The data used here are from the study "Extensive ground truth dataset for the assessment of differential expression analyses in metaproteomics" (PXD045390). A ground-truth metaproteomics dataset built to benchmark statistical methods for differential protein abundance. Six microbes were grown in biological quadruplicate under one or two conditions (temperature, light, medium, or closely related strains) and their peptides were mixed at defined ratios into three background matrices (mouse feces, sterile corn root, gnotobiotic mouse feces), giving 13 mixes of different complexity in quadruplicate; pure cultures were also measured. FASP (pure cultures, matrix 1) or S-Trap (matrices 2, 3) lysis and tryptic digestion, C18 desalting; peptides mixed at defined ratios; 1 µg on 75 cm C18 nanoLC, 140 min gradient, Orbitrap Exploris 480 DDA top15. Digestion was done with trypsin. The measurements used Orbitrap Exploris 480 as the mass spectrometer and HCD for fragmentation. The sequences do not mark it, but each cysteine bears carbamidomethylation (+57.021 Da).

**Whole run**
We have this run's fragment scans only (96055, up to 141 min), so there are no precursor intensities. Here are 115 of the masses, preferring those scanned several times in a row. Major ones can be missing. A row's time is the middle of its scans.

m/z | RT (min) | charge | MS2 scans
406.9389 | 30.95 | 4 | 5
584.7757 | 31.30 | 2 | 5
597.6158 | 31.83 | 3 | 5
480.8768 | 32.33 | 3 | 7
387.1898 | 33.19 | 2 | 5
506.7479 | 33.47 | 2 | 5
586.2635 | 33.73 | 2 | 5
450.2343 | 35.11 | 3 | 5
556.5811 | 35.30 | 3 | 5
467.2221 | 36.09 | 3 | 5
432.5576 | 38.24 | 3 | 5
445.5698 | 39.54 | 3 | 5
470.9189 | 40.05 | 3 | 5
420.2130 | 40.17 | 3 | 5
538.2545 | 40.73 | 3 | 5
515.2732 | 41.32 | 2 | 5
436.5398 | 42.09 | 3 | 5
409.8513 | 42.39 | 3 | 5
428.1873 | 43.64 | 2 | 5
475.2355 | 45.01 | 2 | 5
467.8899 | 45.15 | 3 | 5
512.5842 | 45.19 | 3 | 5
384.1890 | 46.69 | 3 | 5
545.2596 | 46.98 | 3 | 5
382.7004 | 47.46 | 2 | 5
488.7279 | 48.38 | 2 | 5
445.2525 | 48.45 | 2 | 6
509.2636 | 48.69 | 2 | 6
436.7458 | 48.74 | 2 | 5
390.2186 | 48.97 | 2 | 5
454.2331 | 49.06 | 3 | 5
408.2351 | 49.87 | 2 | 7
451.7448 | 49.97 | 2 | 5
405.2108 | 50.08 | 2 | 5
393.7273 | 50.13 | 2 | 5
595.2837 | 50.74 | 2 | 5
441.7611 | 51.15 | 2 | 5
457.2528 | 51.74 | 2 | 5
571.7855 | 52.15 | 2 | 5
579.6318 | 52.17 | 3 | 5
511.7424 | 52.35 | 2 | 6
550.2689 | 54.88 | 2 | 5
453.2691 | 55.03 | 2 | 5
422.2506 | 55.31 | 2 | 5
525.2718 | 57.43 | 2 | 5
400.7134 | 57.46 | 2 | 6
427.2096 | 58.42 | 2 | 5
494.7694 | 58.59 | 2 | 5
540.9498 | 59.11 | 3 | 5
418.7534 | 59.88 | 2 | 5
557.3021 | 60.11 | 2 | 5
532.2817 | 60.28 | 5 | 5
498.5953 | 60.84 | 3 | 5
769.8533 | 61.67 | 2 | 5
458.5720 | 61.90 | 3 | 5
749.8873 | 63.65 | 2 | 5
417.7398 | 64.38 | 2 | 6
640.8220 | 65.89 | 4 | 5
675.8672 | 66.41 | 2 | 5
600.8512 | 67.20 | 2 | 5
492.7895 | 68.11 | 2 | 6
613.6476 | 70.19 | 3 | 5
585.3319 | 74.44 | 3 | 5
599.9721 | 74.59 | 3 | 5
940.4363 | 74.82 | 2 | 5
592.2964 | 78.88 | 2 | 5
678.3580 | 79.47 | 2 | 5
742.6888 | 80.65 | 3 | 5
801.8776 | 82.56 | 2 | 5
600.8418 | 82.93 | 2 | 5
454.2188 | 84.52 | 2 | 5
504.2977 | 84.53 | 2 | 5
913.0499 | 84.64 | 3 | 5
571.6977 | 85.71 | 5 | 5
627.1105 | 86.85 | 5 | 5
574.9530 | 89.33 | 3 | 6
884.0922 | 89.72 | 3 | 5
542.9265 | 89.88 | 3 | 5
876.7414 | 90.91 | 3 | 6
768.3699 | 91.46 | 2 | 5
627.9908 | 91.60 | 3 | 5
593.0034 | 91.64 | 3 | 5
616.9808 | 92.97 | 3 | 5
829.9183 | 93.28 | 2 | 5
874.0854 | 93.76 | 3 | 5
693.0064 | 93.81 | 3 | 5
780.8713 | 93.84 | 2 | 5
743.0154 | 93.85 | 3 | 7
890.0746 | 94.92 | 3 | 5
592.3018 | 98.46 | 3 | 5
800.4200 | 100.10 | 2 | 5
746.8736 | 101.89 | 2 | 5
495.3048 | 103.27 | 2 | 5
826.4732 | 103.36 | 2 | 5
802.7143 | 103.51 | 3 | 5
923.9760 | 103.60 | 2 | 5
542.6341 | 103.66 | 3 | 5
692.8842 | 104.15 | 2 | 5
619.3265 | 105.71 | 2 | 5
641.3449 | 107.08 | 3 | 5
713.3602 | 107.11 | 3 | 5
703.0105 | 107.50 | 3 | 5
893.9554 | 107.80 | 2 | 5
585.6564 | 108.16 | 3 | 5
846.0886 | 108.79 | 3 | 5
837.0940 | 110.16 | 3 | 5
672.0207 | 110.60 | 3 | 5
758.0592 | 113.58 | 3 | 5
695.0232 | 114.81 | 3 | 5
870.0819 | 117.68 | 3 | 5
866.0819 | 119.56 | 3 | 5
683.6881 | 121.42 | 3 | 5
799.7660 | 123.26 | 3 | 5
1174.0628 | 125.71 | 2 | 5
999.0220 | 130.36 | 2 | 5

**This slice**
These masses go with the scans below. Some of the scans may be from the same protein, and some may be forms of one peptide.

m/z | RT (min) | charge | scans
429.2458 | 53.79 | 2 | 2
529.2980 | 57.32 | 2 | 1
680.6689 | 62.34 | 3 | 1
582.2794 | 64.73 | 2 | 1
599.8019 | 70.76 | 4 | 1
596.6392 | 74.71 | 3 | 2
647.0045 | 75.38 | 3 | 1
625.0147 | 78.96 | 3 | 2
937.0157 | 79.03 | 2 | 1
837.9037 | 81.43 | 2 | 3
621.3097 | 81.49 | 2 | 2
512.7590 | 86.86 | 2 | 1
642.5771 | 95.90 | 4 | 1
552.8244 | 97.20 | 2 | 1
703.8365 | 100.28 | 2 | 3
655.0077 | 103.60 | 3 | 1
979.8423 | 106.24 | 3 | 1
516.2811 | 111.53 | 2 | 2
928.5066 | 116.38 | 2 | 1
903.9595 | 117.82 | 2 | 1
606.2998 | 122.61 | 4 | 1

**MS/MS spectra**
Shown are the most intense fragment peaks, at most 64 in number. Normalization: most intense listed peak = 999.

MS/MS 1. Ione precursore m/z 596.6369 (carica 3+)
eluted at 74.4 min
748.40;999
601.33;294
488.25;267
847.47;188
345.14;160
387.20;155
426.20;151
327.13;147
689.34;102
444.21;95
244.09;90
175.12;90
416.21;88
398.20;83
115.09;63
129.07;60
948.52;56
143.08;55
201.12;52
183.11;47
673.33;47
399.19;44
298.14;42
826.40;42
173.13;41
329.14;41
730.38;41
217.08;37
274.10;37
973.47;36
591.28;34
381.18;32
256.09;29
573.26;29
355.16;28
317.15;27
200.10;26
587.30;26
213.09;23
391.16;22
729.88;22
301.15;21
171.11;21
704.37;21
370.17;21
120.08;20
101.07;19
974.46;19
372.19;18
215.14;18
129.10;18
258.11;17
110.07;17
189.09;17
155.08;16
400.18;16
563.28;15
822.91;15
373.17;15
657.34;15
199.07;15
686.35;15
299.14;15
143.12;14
Matched peaks:
  175.12 y1
  689.34 y6
  826.40 y7
  973.47 y8
  673.33 y12(2+)
  729.88 y13(2+)
  822.91 y15(2+)
  143.08 b2
  200.10 b3
  329.14 b4
  115.09 a2
  301.15 a4
  110.07 immonium H
  120.08 immonium F
  730.38 y13(2+) M+1
Sequence: AAGEIGTTIFHPVGTCR at M+1 - strong, 90%

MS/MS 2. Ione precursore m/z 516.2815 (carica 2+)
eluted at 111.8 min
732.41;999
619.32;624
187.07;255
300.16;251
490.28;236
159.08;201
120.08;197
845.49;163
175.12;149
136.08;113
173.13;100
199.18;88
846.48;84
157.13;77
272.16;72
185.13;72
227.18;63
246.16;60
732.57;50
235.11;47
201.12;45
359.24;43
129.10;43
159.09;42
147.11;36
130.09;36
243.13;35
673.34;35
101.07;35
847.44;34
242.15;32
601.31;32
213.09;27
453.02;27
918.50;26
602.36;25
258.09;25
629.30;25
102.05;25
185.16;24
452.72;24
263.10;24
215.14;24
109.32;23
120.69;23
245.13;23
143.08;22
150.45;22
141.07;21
Matched peaks:
  175.12 y1
  246.16 y2
  359.24 y3
  490.28 y4
  619.32 y5
  732.41 y6
  845.49 y7
  187.07 b2
  300.16 b3
  601.31 y5-H2O
  159.08 a2
  272.16 a3
  157.13 int(AI-CO)
  185.13 int(AI)
  199.18 int(IL-CO)
  215.14 int(LE-CO)
  227.18 int(IL)
  243.13 int(LE)
  245.13 int(ML)
  102.05 immonium E
Sequence: DAILEMLAR - very strong, 99%

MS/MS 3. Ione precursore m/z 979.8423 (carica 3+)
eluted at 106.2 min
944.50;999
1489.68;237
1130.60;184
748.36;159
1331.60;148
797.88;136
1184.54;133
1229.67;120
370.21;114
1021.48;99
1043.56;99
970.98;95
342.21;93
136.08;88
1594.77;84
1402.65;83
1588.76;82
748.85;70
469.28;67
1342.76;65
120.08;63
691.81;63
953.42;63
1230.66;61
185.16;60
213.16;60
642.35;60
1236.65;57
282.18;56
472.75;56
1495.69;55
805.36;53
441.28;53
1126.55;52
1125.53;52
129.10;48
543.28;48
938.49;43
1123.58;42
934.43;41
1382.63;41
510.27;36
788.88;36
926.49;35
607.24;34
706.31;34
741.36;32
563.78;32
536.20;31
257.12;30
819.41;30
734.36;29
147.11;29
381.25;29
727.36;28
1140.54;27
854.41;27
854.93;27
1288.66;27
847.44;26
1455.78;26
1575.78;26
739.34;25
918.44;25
Matched peaks:
  147.11 y1
  847.44 y9
  944.50 y10
  472.75 y10(2+)
  1043.56 y11
  1130.60 y12
  1229.67 y13
  1342.76 y14
  953.42 b9
  1382.63 b13
  691.81 b13(2+)
  1495.69 b14
  1594.77 b15
  797.88 b15(2+)
  1123.58 b22(2+)
  129.10 y1-H2O
  926.49 y10-H2O
  739.34 b14-H2O(2+)
  788.88 b15-H2O(2+)
  185.16 int(LV-CO)
  213.16 int(LV)
  136.08 immonium Y
Sequence: YTTSSQDAVKDADLVIVSVPVGASESVAK at M+1 - strong, 90%

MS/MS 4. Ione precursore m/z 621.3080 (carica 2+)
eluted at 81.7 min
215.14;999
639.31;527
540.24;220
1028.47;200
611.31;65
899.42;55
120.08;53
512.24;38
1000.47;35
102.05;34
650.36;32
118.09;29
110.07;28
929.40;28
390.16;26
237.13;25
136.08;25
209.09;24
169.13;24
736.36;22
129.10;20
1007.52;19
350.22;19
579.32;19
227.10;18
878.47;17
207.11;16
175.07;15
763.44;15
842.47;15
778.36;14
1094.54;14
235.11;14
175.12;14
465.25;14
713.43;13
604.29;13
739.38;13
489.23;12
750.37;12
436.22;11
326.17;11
Matched peaks:
  175.12 y1
  579.32 y4
  650.36 y5
  763.44 y6
  878.47 y7
  1007.52 y8
  1094.54 y9
  235.11 b2
  207.11 a2
  102.05 immonium E
  120.08 immonium F
  136.08 immonium Y
Sequence: FSEDLAYLQR - strong, 90%
Another precursor seems to contribute: SSDIHVPYEPV (2+, m/z 621.80): y1 118.09, b2 175.07, y2 215.14, b5 540.24, y5 604.29, b6 639.31, b7 736.36, b8 899.42, b9 1028.47

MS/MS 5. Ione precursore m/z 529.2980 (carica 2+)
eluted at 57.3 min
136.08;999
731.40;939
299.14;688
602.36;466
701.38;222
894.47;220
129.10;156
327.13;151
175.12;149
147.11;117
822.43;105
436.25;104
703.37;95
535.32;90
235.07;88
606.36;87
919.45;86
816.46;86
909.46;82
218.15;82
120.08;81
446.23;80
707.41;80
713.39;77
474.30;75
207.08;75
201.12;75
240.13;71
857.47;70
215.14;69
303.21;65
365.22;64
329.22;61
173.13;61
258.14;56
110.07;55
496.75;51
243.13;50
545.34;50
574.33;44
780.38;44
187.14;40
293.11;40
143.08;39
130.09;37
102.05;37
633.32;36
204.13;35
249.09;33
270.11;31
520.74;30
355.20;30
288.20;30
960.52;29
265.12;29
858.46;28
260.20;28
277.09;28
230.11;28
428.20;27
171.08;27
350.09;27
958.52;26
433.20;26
Matched peaks:
  147.11 y1
  701.38 y6
  857.47 y8
  958.52 y9
  201.12 b2
  258.14 b3
  129.10 y1-H2O
  130.09 y1-NH3
  240.13 b3-H2O
  436.25 b5-H2O
  173.13 a2
  102.05 immonium E
Sequence: VTGVPTLNEK - moderate, 80%
Another precursor seems to contribute: YYEGASVIR (2+, m/z 529.27): y1 175.12, y2 288.20, b2 327.13, y4 474.30, y5 545.34, y6 602.36, y7 731.40, y8 894.47

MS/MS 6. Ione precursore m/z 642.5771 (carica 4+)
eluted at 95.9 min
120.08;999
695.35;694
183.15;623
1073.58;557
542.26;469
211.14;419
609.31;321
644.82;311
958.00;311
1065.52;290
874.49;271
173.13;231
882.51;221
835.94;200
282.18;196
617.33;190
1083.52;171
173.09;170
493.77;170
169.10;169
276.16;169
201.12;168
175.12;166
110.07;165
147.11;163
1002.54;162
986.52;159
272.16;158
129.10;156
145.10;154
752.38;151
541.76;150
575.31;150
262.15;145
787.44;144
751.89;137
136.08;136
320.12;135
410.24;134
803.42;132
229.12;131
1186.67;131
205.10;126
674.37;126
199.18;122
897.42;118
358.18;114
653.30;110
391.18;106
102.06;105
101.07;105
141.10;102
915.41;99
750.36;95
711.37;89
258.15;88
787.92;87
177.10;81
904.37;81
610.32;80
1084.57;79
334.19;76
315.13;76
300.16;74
Matched peaks:
  175.12 y1
  262.15 y2
  609.31 y10(2+)
  644.82 y11(2+)
  695.35 y12(2+)
  751.89 y13(2+)
  835.94 y15(2+)
  958.00 y17(2+)
  205.10 b2
  320.12 b3
  653.30 b6
  897.42 b8
  1065.52 b10
  177.10 a2
  258.15 int(ASV)
  282.18 int(PAI)
  334.19 int(PVH)
  102.06 immonium E
  110.07 immonium H
  120.08 immonium F
Sequence: FGDPVHPFPAITASVCNLRPESR - very strong, 99%

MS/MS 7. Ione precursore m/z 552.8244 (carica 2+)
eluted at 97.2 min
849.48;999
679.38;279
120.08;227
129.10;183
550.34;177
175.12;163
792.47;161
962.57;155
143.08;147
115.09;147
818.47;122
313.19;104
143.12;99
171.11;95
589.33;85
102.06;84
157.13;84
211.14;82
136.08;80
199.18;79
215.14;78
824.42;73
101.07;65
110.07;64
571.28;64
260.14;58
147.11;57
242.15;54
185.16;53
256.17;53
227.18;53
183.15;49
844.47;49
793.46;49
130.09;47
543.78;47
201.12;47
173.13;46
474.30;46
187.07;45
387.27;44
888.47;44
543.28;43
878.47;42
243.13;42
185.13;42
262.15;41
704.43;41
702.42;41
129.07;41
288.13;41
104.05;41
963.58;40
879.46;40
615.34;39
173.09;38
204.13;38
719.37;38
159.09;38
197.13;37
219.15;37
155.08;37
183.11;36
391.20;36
Matched peaks:
  175.12 y1
  387.27 y3
  550.34 y4
  679.38 y5
  792.47 y6
  849.48 y7
  962.57 y8
  143.08 b2
  256.17 b3
  313.19 b4
  115.09 a2
  143.12 int(IG-CO)
  157.13 int(AI-CO)
  171.11 int(IG)
  185.13 int(AI)
  215.14 int(LE-CO)
  242.15 int(AIG)
  243.13 int(LE)
  102.06 immonium E
  136.08 immonium Y
Sequence: AAIGLEYLVR - very strong, 99%

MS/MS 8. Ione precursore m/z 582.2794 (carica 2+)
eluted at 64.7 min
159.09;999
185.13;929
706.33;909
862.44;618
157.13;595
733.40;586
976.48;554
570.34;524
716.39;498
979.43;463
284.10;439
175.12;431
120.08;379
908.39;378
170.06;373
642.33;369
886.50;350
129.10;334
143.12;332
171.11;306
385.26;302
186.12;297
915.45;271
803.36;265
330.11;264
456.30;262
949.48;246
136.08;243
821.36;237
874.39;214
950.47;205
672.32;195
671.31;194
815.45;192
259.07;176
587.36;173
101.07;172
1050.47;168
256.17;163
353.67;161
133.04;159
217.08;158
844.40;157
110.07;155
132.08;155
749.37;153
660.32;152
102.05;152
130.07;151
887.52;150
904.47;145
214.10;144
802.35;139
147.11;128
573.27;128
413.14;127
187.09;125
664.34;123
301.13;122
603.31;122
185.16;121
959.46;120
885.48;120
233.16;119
Matched peaks:
  175.12 y1
  706.33 y5
  353.67 y5(2+)
  821.36 y6
  908.39 y7
  979.43 y8
  1050.47 y9
  185.13 b2
  256.17 b3
  803.36 b8
  642.33 y5-CH4SO
  844.40 y7-CH4SO
  157.13 a2
  573.27 parent-H2O(2+)
  159.09 immonium W
Sequence: LAASDPTM(+15.99)WR - very strong, 99%
Another precursor seems to contribute: WNEYNAPLR (2+, m/z 581.78): b2 301.13, y3 385.26, y4 456.30, y5 570.34, y6 733.40, y7 862.44, y8 976.48

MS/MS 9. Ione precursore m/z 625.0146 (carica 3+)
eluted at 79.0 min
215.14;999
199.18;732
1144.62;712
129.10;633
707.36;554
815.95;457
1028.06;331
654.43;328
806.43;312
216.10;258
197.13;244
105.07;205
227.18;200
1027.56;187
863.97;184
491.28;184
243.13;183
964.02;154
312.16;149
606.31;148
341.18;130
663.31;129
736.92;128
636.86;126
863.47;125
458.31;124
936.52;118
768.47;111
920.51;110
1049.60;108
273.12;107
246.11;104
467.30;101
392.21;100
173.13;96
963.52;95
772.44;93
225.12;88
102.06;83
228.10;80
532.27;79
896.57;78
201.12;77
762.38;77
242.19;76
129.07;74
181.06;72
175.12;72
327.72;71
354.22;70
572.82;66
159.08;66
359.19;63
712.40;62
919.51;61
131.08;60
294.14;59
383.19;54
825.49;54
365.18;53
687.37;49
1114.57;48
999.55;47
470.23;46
Matched peaks:
  392.21 y4
  491.28 y5
  606.31 y6
  707.36 y7
  806.43 y8
  919.51 y9
  1144.62 y12
  572.82 y12(2+)
  636.86 y13(2+)
  736.92 y15(2+)
  772.44 y16(2+)
  815.95 y17(2+)
  243.13 b2
  863.97 b18(2+)
  129.10 y1-H2O
  225.12 b2-H2O
  312.16 b3-H2O
  383.19 b4-H2O
  470.23 b5-H2O
  936.52 b10-H2O
  1049.60 b11-H2O
  102.06 a1
  215.14 a2
  129.07 int(GA)
  131.08 int(SA-CO)
  159.08 int(SA)
  173.13 int(IS-CO)
  201.12 int(IS)
  228.10 int(SAS-H2O)
  242.19 int(LK)
  246.11 int(SAS)
  359.19 int(ISAS)
Sequence: EISASLKPGAIVTDVGSTK - very strong, 99%
Another precursor seems to contribute: LISQGASITIDRDNDKNPVVALR (4+, m/z 624.60): y1 175.12, b2 227.18, y4 458.31, y6 654.43, y7 768.47, y8 896.57

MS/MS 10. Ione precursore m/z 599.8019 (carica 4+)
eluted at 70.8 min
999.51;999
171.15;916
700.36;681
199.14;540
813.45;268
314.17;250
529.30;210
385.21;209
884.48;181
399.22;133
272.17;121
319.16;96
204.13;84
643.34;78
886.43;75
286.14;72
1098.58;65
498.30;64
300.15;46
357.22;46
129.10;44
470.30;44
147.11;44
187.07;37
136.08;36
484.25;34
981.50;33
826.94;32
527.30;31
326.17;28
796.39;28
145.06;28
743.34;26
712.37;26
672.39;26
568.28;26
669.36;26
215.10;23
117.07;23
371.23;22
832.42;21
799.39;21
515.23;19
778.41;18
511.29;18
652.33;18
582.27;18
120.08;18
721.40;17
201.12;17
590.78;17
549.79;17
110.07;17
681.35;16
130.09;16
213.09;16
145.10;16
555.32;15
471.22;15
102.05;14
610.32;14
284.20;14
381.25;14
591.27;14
Matched peaks:
  147.11 y1
  672.39 y6
  778.41 y13(2+)
  826.94 y14(2+)
  145.06 b2
  743.34 b7
  129.10 y1-H2O
  130.09 y1-NH3
  371.23 y3-H2O
  712.37 y12-NH3(2+)
  117.07 a2
  102.05 immonium E
  110.07 immonium H
  136.08 immonium Y
Sequence: SGPDRETPDLQYHVQPVSLEK at M+1 - moderate, 80%

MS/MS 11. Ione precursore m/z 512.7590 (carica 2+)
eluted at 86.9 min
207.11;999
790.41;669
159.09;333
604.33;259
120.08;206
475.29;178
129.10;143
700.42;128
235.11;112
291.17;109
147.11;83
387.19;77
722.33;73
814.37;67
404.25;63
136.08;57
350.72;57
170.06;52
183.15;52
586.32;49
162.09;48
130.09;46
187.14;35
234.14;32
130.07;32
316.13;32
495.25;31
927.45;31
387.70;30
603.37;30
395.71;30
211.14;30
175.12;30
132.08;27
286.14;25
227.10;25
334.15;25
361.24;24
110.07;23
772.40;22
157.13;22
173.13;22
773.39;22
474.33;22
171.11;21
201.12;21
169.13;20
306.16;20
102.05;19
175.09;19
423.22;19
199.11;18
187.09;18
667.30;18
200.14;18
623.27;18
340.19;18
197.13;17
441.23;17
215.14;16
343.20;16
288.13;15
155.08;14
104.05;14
Matched peaks:
  147.11 y1
  234.14 y2
  291.17 y3
  404.25 y4
  475.29 y5
  604.33 y6
  790.41 y7
  395.71 y7(2+)
  235.11 b2
  129.10 y1-H2O
  130.09 y1-NH3
  586.32 y6-H2O
  772.40 y7-H2O
  773.39 y7-NH3
  387.19 y7-NH3(2+)
  207.11 a2
  171.11 int(LG)
  288.13 int(WE-CO)
  306.16 int(FW-CO)
  316.13 int(WE)
  334.15 int(FW)
  102.05 immonium E
  120.08 immonium F
  159.09 immonium W
Sequence: SFWEALGSK - very strong, 99%
Another precursor seems to contribute: VKDYTDLPEITLK (3+, m/z 512.28): b3 343.20, y3 361.24, y4 474.33, y5 603.37, y6 700.42, b6 722.33

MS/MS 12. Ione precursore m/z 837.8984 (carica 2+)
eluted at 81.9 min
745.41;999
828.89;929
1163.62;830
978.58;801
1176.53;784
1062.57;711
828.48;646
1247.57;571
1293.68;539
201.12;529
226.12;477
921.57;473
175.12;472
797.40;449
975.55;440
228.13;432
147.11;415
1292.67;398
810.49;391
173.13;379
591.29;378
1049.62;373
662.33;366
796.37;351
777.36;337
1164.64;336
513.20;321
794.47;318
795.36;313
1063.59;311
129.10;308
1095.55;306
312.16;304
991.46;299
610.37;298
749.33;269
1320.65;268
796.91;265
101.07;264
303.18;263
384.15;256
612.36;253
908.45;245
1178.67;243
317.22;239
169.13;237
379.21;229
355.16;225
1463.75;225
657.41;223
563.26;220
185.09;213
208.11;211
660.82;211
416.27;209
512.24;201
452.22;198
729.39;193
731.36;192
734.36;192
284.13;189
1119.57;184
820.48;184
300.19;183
Matched peaks:
  175.12 y1
  379.21 y3
  591.29 y5
  662.33 y6
  777.36 y7
  991.46 y9
  1176.53 y11
  1247.57 y12
  201.12 b2
  300.19 b3
  173.13 a2
  828.89 parent-H2O(2+)
  284.13 int(DAP)
  101.07 immonium Q
Sequence: SIVQAGQDVDAPDFGR - strong, 90%

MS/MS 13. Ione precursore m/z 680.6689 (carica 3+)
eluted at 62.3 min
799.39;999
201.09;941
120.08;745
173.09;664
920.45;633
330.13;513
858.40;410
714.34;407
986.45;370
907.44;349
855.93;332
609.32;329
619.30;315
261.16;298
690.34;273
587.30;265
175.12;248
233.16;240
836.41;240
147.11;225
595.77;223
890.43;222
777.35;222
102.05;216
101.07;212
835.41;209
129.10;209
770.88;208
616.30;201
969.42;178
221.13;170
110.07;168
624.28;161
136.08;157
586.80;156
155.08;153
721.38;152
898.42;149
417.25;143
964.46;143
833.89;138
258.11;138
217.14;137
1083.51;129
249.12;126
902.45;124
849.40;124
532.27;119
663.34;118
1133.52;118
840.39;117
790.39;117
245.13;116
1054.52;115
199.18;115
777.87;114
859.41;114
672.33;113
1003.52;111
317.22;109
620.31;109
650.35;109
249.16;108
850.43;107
Matched peaks:
  147.11 y1
  317.22 y3
  835.41 y8
  714.34 y13(2+)
  770.88 y14(2+)
  799.39 y15(2+)
  855.93 y16(2+)
  920.45 y17(2+)
  201.09 b2
  330.13 b3
  129.10 y1-H2O
  790.39 y15-H2O(2+)
  173.09 a2
  101.07 immonium Q
  102.05 immonium E
  136.08 immonium Y
Sequence: AEELGLGDRYTTSSQDAVK - strong, 90%

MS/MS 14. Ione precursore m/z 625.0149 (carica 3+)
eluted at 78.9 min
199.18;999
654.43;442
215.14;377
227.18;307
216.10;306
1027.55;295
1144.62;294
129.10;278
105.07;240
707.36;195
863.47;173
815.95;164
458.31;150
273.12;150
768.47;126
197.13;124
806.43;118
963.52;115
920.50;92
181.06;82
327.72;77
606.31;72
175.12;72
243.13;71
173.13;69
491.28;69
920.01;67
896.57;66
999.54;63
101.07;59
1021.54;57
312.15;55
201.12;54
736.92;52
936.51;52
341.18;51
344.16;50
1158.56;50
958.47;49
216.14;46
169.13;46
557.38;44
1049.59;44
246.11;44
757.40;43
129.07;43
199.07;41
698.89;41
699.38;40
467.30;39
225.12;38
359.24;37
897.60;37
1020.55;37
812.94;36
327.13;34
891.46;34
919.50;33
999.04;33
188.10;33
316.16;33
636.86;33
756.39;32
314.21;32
Same precursor as scan 9 and at about the same time. The peaks in common include scan 9's y6, y7, y8, y9, y12, y13(2+), y15(2+) and y17(2+).
Matched peaks:
  491.28 y5
  606.31 y6
  707.36 y7
  806.43 y8
  919.50 y9
  1144.62 y12
  636.86 y13(2+)
  736.92 y15(2+)
  815.95 y17(2+)
  243.13 b2
  129.10 y1-H2O
  225.12 b2-H2O
  312.15 b3-H2O
  936.51 b10-H2O
  215.14 a2
  246.11 int(SAS)
Sequence: EISASLKPGAIVTDVGSTK - very strong, 99%
Another precursor seems to contribute: LISQGASITIDRDNDKNPVVALR (4+, m/z 624.60): y1 175.12, b2 227.18, b3 314.21, y3 359.24, y4 458.31, y5 557.38, y6 654.43, y7 768.47, y8 896.57

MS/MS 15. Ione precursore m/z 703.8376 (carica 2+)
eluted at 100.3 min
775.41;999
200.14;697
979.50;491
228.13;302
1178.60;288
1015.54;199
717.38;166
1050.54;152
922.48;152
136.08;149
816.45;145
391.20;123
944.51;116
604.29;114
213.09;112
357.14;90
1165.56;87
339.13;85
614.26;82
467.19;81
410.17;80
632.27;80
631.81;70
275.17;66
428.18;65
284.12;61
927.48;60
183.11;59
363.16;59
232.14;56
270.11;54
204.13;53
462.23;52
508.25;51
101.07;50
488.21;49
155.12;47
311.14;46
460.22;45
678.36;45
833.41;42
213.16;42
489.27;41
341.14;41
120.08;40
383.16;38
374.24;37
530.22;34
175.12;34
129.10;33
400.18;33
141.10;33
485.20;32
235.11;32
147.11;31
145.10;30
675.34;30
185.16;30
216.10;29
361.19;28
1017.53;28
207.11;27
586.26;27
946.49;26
Matched peaks:
  175.12 y1
  232.14 y2
  361.19 y3
  508.25 y4
  678.36 y6
  775.41 y7
  922.48 y8
  979.50 y9
  1050.54 y10
  1165.56 y11
  631.81 y12(2+)
  357.14 b4
  428.18 b5
  485.20 b6
  632.27 b7
  339.13 b4-H2O
  410.17 b5-H2O
  467.19 b6-H2O
  614.26 b7-H2O
  400.18 a5
  213.09 int(PD)
  270.11 int(GPD)
  284.12 int(PDA)
  341.14 int(GPDA)
  488.21 int(PDAGF)
  120.08 immonium F
Sequence: SGPDAGFPGLFEGR - very strong, 99%
Another precursor seems to contribute: NIYAQVIDDVAGK (2+, m/z 703.37): y1 147.11, y2 204.13, b2 228.13, y3 275.17, y4 374.24, b3 391.20, b4 462.23, y6 604.29, y7 717.38, y8 816.45, y9 944.51, y10 1015.54, y11 1178.60

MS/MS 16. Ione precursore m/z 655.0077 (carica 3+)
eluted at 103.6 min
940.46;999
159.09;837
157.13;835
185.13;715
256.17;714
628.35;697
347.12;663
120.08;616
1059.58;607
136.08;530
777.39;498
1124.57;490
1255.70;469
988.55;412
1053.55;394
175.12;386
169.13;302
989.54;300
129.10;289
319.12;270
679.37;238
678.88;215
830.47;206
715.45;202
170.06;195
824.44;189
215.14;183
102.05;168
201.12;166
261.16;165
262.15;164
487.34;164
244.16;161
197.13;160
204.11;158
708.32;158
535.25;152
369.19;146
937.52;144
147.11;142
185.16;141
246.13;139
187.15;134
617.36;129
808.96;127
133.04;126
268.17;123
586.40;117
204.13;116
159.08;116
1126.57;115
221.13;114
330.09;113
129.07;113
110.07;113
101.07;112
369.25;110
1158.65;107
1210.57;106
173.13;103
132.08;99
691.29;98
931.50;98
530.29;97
Matched peaks:
  175.12 y1
  487.34 y4
  586.40 y5
  715.45 y6
  830.47 y7
  988.55 y9
  1059.58 y10
  530.29 y10(2+)
  1158.65 y11
  1255.70 y12
  628.35 y12(2+)
  678.88 y13(2+)
  808.96 y15(2+)
  347.12 b2
  708.32 b5
  319.12 a2
  268.17 int(PVA)
  102.05 immonium E
  120.08 immonium F
  133.04 immonium C(cam)
  159.09 immonium W
  679.37 y13(2+) M+1
Sequence: WCIFTPVAGTDEVALKR - very strong, 99%

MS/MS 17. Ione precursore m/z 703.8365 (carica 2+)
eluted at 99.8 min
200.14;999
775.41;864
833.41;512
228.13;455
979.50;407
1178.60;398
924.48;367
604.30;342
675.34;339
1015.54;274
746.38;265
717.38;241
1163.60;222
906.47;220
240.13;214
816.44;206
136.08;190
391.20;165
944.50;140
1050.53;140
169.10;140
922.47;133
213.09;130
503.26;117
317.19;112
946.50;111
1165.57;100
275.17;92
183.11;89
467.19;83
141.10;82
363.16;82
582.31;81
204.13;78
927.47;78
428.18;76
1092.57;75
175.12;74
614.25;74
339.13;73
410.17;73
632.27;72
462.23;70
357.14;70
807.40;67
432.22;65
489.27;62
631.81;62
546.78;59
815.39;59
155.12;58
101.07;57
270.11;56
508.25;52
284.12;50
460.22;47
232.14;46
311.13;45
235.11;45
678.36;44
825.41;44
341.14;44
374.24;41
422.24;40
Same precursor as scan 15 and at about the same time. The peaks in common include that scan's y4, y6, y7, y8, y9, y10, y11 and y12(2+).
Matched peaks:
  175.12 y1
  232.14 y2
  508.25 y4
  678.36 y6
  775.41 y7
  922.47 y8
  979.50 y9
  1050.53 y10
  1165.57 y11
  631.81 y12(2+)
  357.14 b4
  428.18 b5
  632.27 b7
  339.13 b4-H2O
  410.17 b5-H2O
  467.19 b6-H2O
  614.25 b7-H2O
  270.11 int(GPD)
  284.12 int(PDA)
  341.14 int(GPDA)
Sequence: SGPDAGFPGLFEGR - very strong, 99%
Another precursor seems to contribute: NIYAQVIDDVAGK (2+, m/z 703.37): y2 204.13, b2 228.13, y3 275.17, y4 374.24, b3 391.20, b4 462.23, y7 717.38, y8 816.44, y9 944.50, y10 1015.54, y11 1178.60

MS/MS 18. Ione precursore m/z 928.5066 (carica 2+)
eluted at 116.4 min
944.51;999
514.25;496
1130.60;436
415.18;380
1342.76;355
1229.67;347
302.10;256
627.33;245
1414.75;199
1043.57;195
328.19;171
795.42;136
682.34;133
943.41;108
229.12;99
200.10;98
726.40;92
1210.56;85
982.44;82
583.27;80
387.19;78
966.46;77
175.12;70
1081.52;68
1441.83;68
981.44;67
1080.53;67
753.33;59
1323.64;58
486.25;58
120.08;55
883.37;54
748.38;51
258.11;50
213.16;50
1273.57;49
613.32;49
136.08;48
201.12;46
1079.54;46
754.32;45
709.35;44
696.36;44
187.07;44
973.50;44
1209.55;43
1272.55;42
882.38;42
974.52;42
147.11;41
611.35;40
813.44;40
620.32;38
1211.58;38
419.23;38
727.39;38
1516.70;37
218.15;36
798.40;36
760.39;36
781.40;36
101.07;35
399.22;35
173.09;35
Matched peaks:
  147.11 y1
  218.15 y2
  620.32 y6
  748.38 y8
  944.51 y10
  1043.57 y11
  1130.60 y12
  1229.67 y13
  1342.76 y14
  1441.83 y15
  187.07 b2
  302.10 b3
  415.18 b4
  514.25 b5
  627.33 b6
  726.40 b7
  813.44 b8
  201.12 y2-NH3
  795.42 b8-H2O
  387.19 a4
  486.25 a5
  213.16 int(LV)
  229.12 int(DL)
  328.19 int(DLV)
  399.22 int(ADLV)
Sequence: DADLVIVSVPVGASESVAK - very strong, 99%

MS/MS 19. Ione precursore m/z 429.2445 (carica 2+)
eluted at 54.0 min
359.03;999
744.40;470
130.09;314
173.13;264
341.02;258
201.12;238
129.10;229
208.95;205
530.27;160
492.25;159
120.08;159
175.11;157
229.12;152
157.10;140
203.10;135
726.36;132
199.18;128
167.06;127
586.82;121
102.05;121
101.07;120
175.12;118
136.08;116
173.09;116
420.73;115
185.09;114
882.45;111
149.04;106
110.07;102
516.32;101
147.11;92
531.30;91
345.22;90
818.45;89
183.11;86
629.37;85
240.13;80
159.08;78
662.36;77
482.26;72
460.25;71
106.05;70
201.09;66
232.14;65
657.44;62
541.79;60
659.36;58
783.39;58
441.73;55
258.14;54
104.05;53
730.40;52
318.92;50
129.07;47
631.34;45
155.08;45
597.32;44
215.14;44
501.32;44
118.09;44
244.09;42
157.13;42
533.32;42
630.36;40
Matched peaks:
  147.11 y1
  460.25 y4
  630.36 y6
  744.40 y7
  129.10 y1-H2O
  130.09 y1-NH3
  420.73 parent-NH3(2+)
  101.07 immonium Q
Sequence: LNAVQQGK - moderate, 70%; else VEAGVAVGR - very weak, 5%
More than one peptide fits the precursor and some of the fragments.

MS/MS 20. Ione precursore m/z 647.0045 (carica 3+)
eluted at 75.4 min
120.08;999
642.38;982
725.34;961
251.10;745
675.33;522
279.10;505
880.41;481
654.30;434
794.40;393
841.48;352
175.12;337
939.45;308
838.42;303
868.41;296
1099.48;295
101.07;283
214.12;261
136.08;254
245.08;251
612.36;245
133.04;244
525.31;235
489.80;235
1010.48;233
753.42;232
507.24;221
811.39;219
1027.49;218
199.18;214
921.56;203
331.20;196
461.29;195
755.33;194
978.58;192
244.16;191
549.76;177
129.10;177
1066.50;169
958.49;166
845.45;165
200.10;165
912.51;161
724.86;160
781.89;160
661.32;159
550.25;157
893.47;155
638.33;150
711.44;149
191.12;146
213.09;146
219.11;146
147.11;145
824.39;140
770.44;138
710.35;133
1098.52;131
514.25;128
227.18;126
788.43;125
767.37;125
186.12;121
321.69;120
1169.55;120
Matched peaks:
  147.11 y1
  244.16 y2
  331.20 y3
  642.38 y6
  321.69 y6(2+)
  770.44 y7
  841.48 y8
  912.51 y9
  880.41 b9
  1027.49 b10
  514.25 b10(2+)
  1098.52 b11
  549.76 b11(2+)
  1169.55 b12
  129.10 y1-H2O
  753.42 y7-NH3
  101.07 immonium Q
  120.08 immonium F
Sequence: GSVHLSSPDFAAQPTISPK - strong, 90%
Another precursor seems to contribute: LGLHSSDTCQIAFNSMR (3+, m/z 646.31): y1 175.12, y4 507.24, y5 654.30, b7 710.35, y6 725.34, b8 811.39, y7 838.42, b10 1099.48

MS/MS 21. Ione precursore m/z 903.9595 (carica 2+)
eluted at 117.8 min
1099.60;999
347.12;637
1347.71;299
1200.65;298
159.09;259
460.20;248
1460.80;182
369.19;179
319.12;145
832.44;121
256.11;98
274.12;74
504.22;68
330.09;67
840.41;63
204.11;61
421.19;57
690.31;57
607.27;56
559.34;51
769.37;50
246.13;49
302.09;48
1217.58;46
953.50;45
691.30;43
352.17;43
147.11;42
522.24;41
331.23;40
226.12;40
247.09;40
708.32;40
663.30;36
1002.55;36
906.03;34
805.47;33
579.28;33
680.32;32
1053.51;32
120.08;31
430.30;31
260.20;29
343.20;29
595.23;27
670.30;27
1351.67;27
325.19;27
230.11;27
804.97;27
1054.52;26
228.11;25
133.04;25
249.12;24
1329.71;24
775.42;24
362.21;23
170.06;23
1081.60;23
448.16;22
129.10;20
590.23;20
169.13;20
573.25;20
Against scan 16, this peptide measures about 156.10 Da lighter. The peaks in common include scan 16's b2 and b5. Shifted by that mass: scan 16's y4 to 331.23 (y3 here), y5 to 430.30 (y4 here), y6 to 559.34 (y5 here), y9 to 832.44 (y8 here), y11 to 1002.55 (y10 here).
Matched peaks:
  147.11 y1
  260.20 y2
  331.23 y3
  430.30 y4
  559.34 y5
  775.42 y7
  832.44 y8
  1002.55 y10
  1099.60 y11
  1200.65 y12
  1347.71 y13
  1460.80 y14
  347.12 b2
  460.20 b3
  607.27 b4
  708.32 b5
  129.10 y1-H2O
  1081.60 y11-H2O
  1329.71 y13-H2O
  690.31 b5-H2O
  319.12 a2
  579.28 a4
  680.32 a5
  230.11 int(AGT)
  246.13 int(CI-CO)
  249.12 int(FT)
  274.12 int(CI)
  325.19 int(PVAG)
  362.21 int(IFT)
  421.19 int(CIF)
  522.24 int(CIFT)
  120.08 immonium F
  133.04 immonium C(cam)
  159.09 immonium W
Sequence: WCIFTPVAGTDEVALK - very strong, 99%

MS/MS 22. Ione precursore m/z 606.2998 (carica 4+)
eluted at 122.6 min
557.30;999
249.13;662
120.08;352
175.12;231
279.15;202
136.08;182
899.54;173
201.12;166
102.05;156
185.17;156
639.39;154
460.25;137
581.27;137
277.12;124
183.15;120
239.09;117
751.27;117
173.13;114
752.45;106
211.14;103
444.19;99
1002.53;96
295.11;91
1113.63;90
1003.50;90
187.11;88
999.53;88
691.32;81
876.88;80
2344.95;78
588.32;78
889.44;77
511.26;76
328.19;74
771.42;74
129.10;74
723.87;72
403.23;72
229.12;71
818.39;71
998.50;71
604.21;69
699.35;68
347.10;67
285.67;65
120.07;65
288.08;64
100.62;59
Matched peaks: no assignments
Sequence: unknown

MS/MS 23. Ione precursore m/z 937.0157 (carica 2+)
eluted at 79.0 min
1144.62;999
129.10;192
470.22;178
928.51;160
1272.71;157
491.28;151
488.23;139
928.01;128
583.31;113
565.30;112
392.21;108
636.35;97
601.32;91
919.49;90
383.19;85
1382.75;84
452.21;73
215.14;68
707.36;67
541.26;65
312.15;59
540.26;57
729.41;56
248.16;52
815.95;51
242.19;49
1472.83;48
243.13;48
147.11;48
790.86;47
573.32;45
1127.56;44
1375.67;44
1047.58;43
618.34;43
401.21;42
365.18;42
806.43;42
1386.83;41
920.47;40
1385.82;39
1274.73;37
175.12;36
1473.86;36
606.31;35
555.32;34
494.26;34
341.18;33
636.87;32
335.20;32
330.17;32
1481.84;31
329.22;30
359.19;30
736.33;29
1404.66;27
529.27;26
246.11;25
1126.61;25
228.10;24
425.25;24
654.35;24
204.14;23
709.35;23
The same neutral mass as scan 9, in a different charge state and at about the same time. Recurring here: scan 9's y4, y5, y6, y7, y8, y12, y13(2+) and y17(2+).
Matched peaks:
  147.11 y1
  248.16 y2
  335.20 y3
  392.21 y4
  491.28 y5
  606.31 y6
  707.36 y7
  806.43 y8
  1047.58 y11
  1144.62 y12
  1272.71 y13
  636.87 y13(2+)
  1385.82 y14
  1472.83 y15
  815.95 y17(2+)
  243.13 b2
  330.17 b3
  401.21 b4
  488.23 b5
  601.32 b6
  729.41 b7
  1382.75 b14
  1481.84 b15
  129.10 y1-H2O
  1126.61 y12-H2O
  312.15 b3-H2O
  383.19 b4-H2O
  470.22 b5-H2O
  583.31 b6-H2O
  215.14 a2
  573.32 a6
  928.01 parent-H2O(2+)
  928.51 parent-NH3(2+)
  228.10 int(SAS-H2O)
  242.19 int(LK)
  246.11 int(SAS)
  329.22 int(SLK)
  359.19 int(ISAS)
  1386.83 y14 M+1
Sequence: EISASLKPGAIVTDVGSTK - very strong, 99%

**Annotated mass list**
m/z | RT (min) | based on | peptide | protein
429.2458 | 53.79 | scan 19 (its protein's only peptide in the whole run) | LNAVQQGK (uncertain) | thiQ, if the peptide is right (rests on one peptide)
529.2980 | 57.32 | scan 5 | VTGVPTLNEK (uncertain) | Alcohol dehydrogenase (Q1M5Y1), if the peptide is right
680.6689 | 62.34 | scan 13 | AEELGLGDRYTTSSQDAVK | tyrC
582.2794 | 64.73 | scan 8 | LAASDPTM(+15.99)WR | tyrC
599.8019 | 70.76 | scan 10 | SGPDRETPDLQYHVQPVSLEK at M+1 (uncertain) | Alcohol dehydrogenase (Q1M5Y1), if the peptide is right
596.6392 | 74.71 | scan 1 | AAGEIGTTIFHPVGTCR at M+1 | Alcohol dehydrogenase (Q1M5Y1)
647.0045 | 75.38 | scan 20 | GSVHLSSPDFAAQPTISPK | Alcohol dehydrogenase (Q1M5Y1)
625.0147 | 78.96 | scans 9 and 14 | EISASLKPGAIVTDVGSTK | tyrC
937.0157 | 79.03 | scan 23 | EISASLKPGAIVTDVGSTK | tyrC
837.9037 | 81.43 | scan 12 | SIVQAGQDVDAPDFGR | tyrC
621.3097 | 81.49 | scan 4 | FSEDLAYLQR | tyrC
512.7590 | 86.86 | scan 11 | SFWEALGSK | tyrC
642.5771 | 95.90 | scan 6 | FGDPVHPFPAITASVCNLRPESR | Alcohol dehydrogenase (Q1M5Y1)
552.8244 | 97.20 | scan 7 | AAIGLEYLVR | Alcohol dehydrogenase (Q1M5Y1)
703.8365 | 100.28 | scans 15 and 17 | SGPDAGFPGLFEGR | tyrC
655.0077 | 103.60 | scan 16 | WCIFTPVAGTDEVALKR | tyrC
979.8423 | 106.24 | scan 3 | YTTSSQDAVKDADLVIVSVPVGASESVAK at M+1 | tyrC
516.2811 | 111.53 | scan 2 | DAILEMLAR | tyrC
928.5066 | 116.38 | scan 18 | DADLVIVSVPVGASESVAK | tyrC
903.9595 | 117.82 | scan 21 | WCIFTPVAGTDEVALK | tyrC
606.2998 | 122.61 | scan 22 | no label | -

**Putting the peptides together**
- Scans 1, 6, 7 and 20: 4 peptides of Alcohol dehydrogenase (pRL110405, Q1M5Y1, Rhizobium johnstonii). These scans cover residues 322-331, 370-411 and 461-477 of its 534 residues. Scans 5 and 10 may belong here too.
- Scans 2, 3, 4, 8, 9, 11, 12, 13, 14, 15, 16, 17, 18, 21 and 23: 12 peptides of prephenate dehydrogenase (tyrC, Q1MB59, Rhizobium johnstonii). These scans cover residues 46-102, 131-161, 164-172, 228-237, 245-263 and 286-301 of its 307 residues.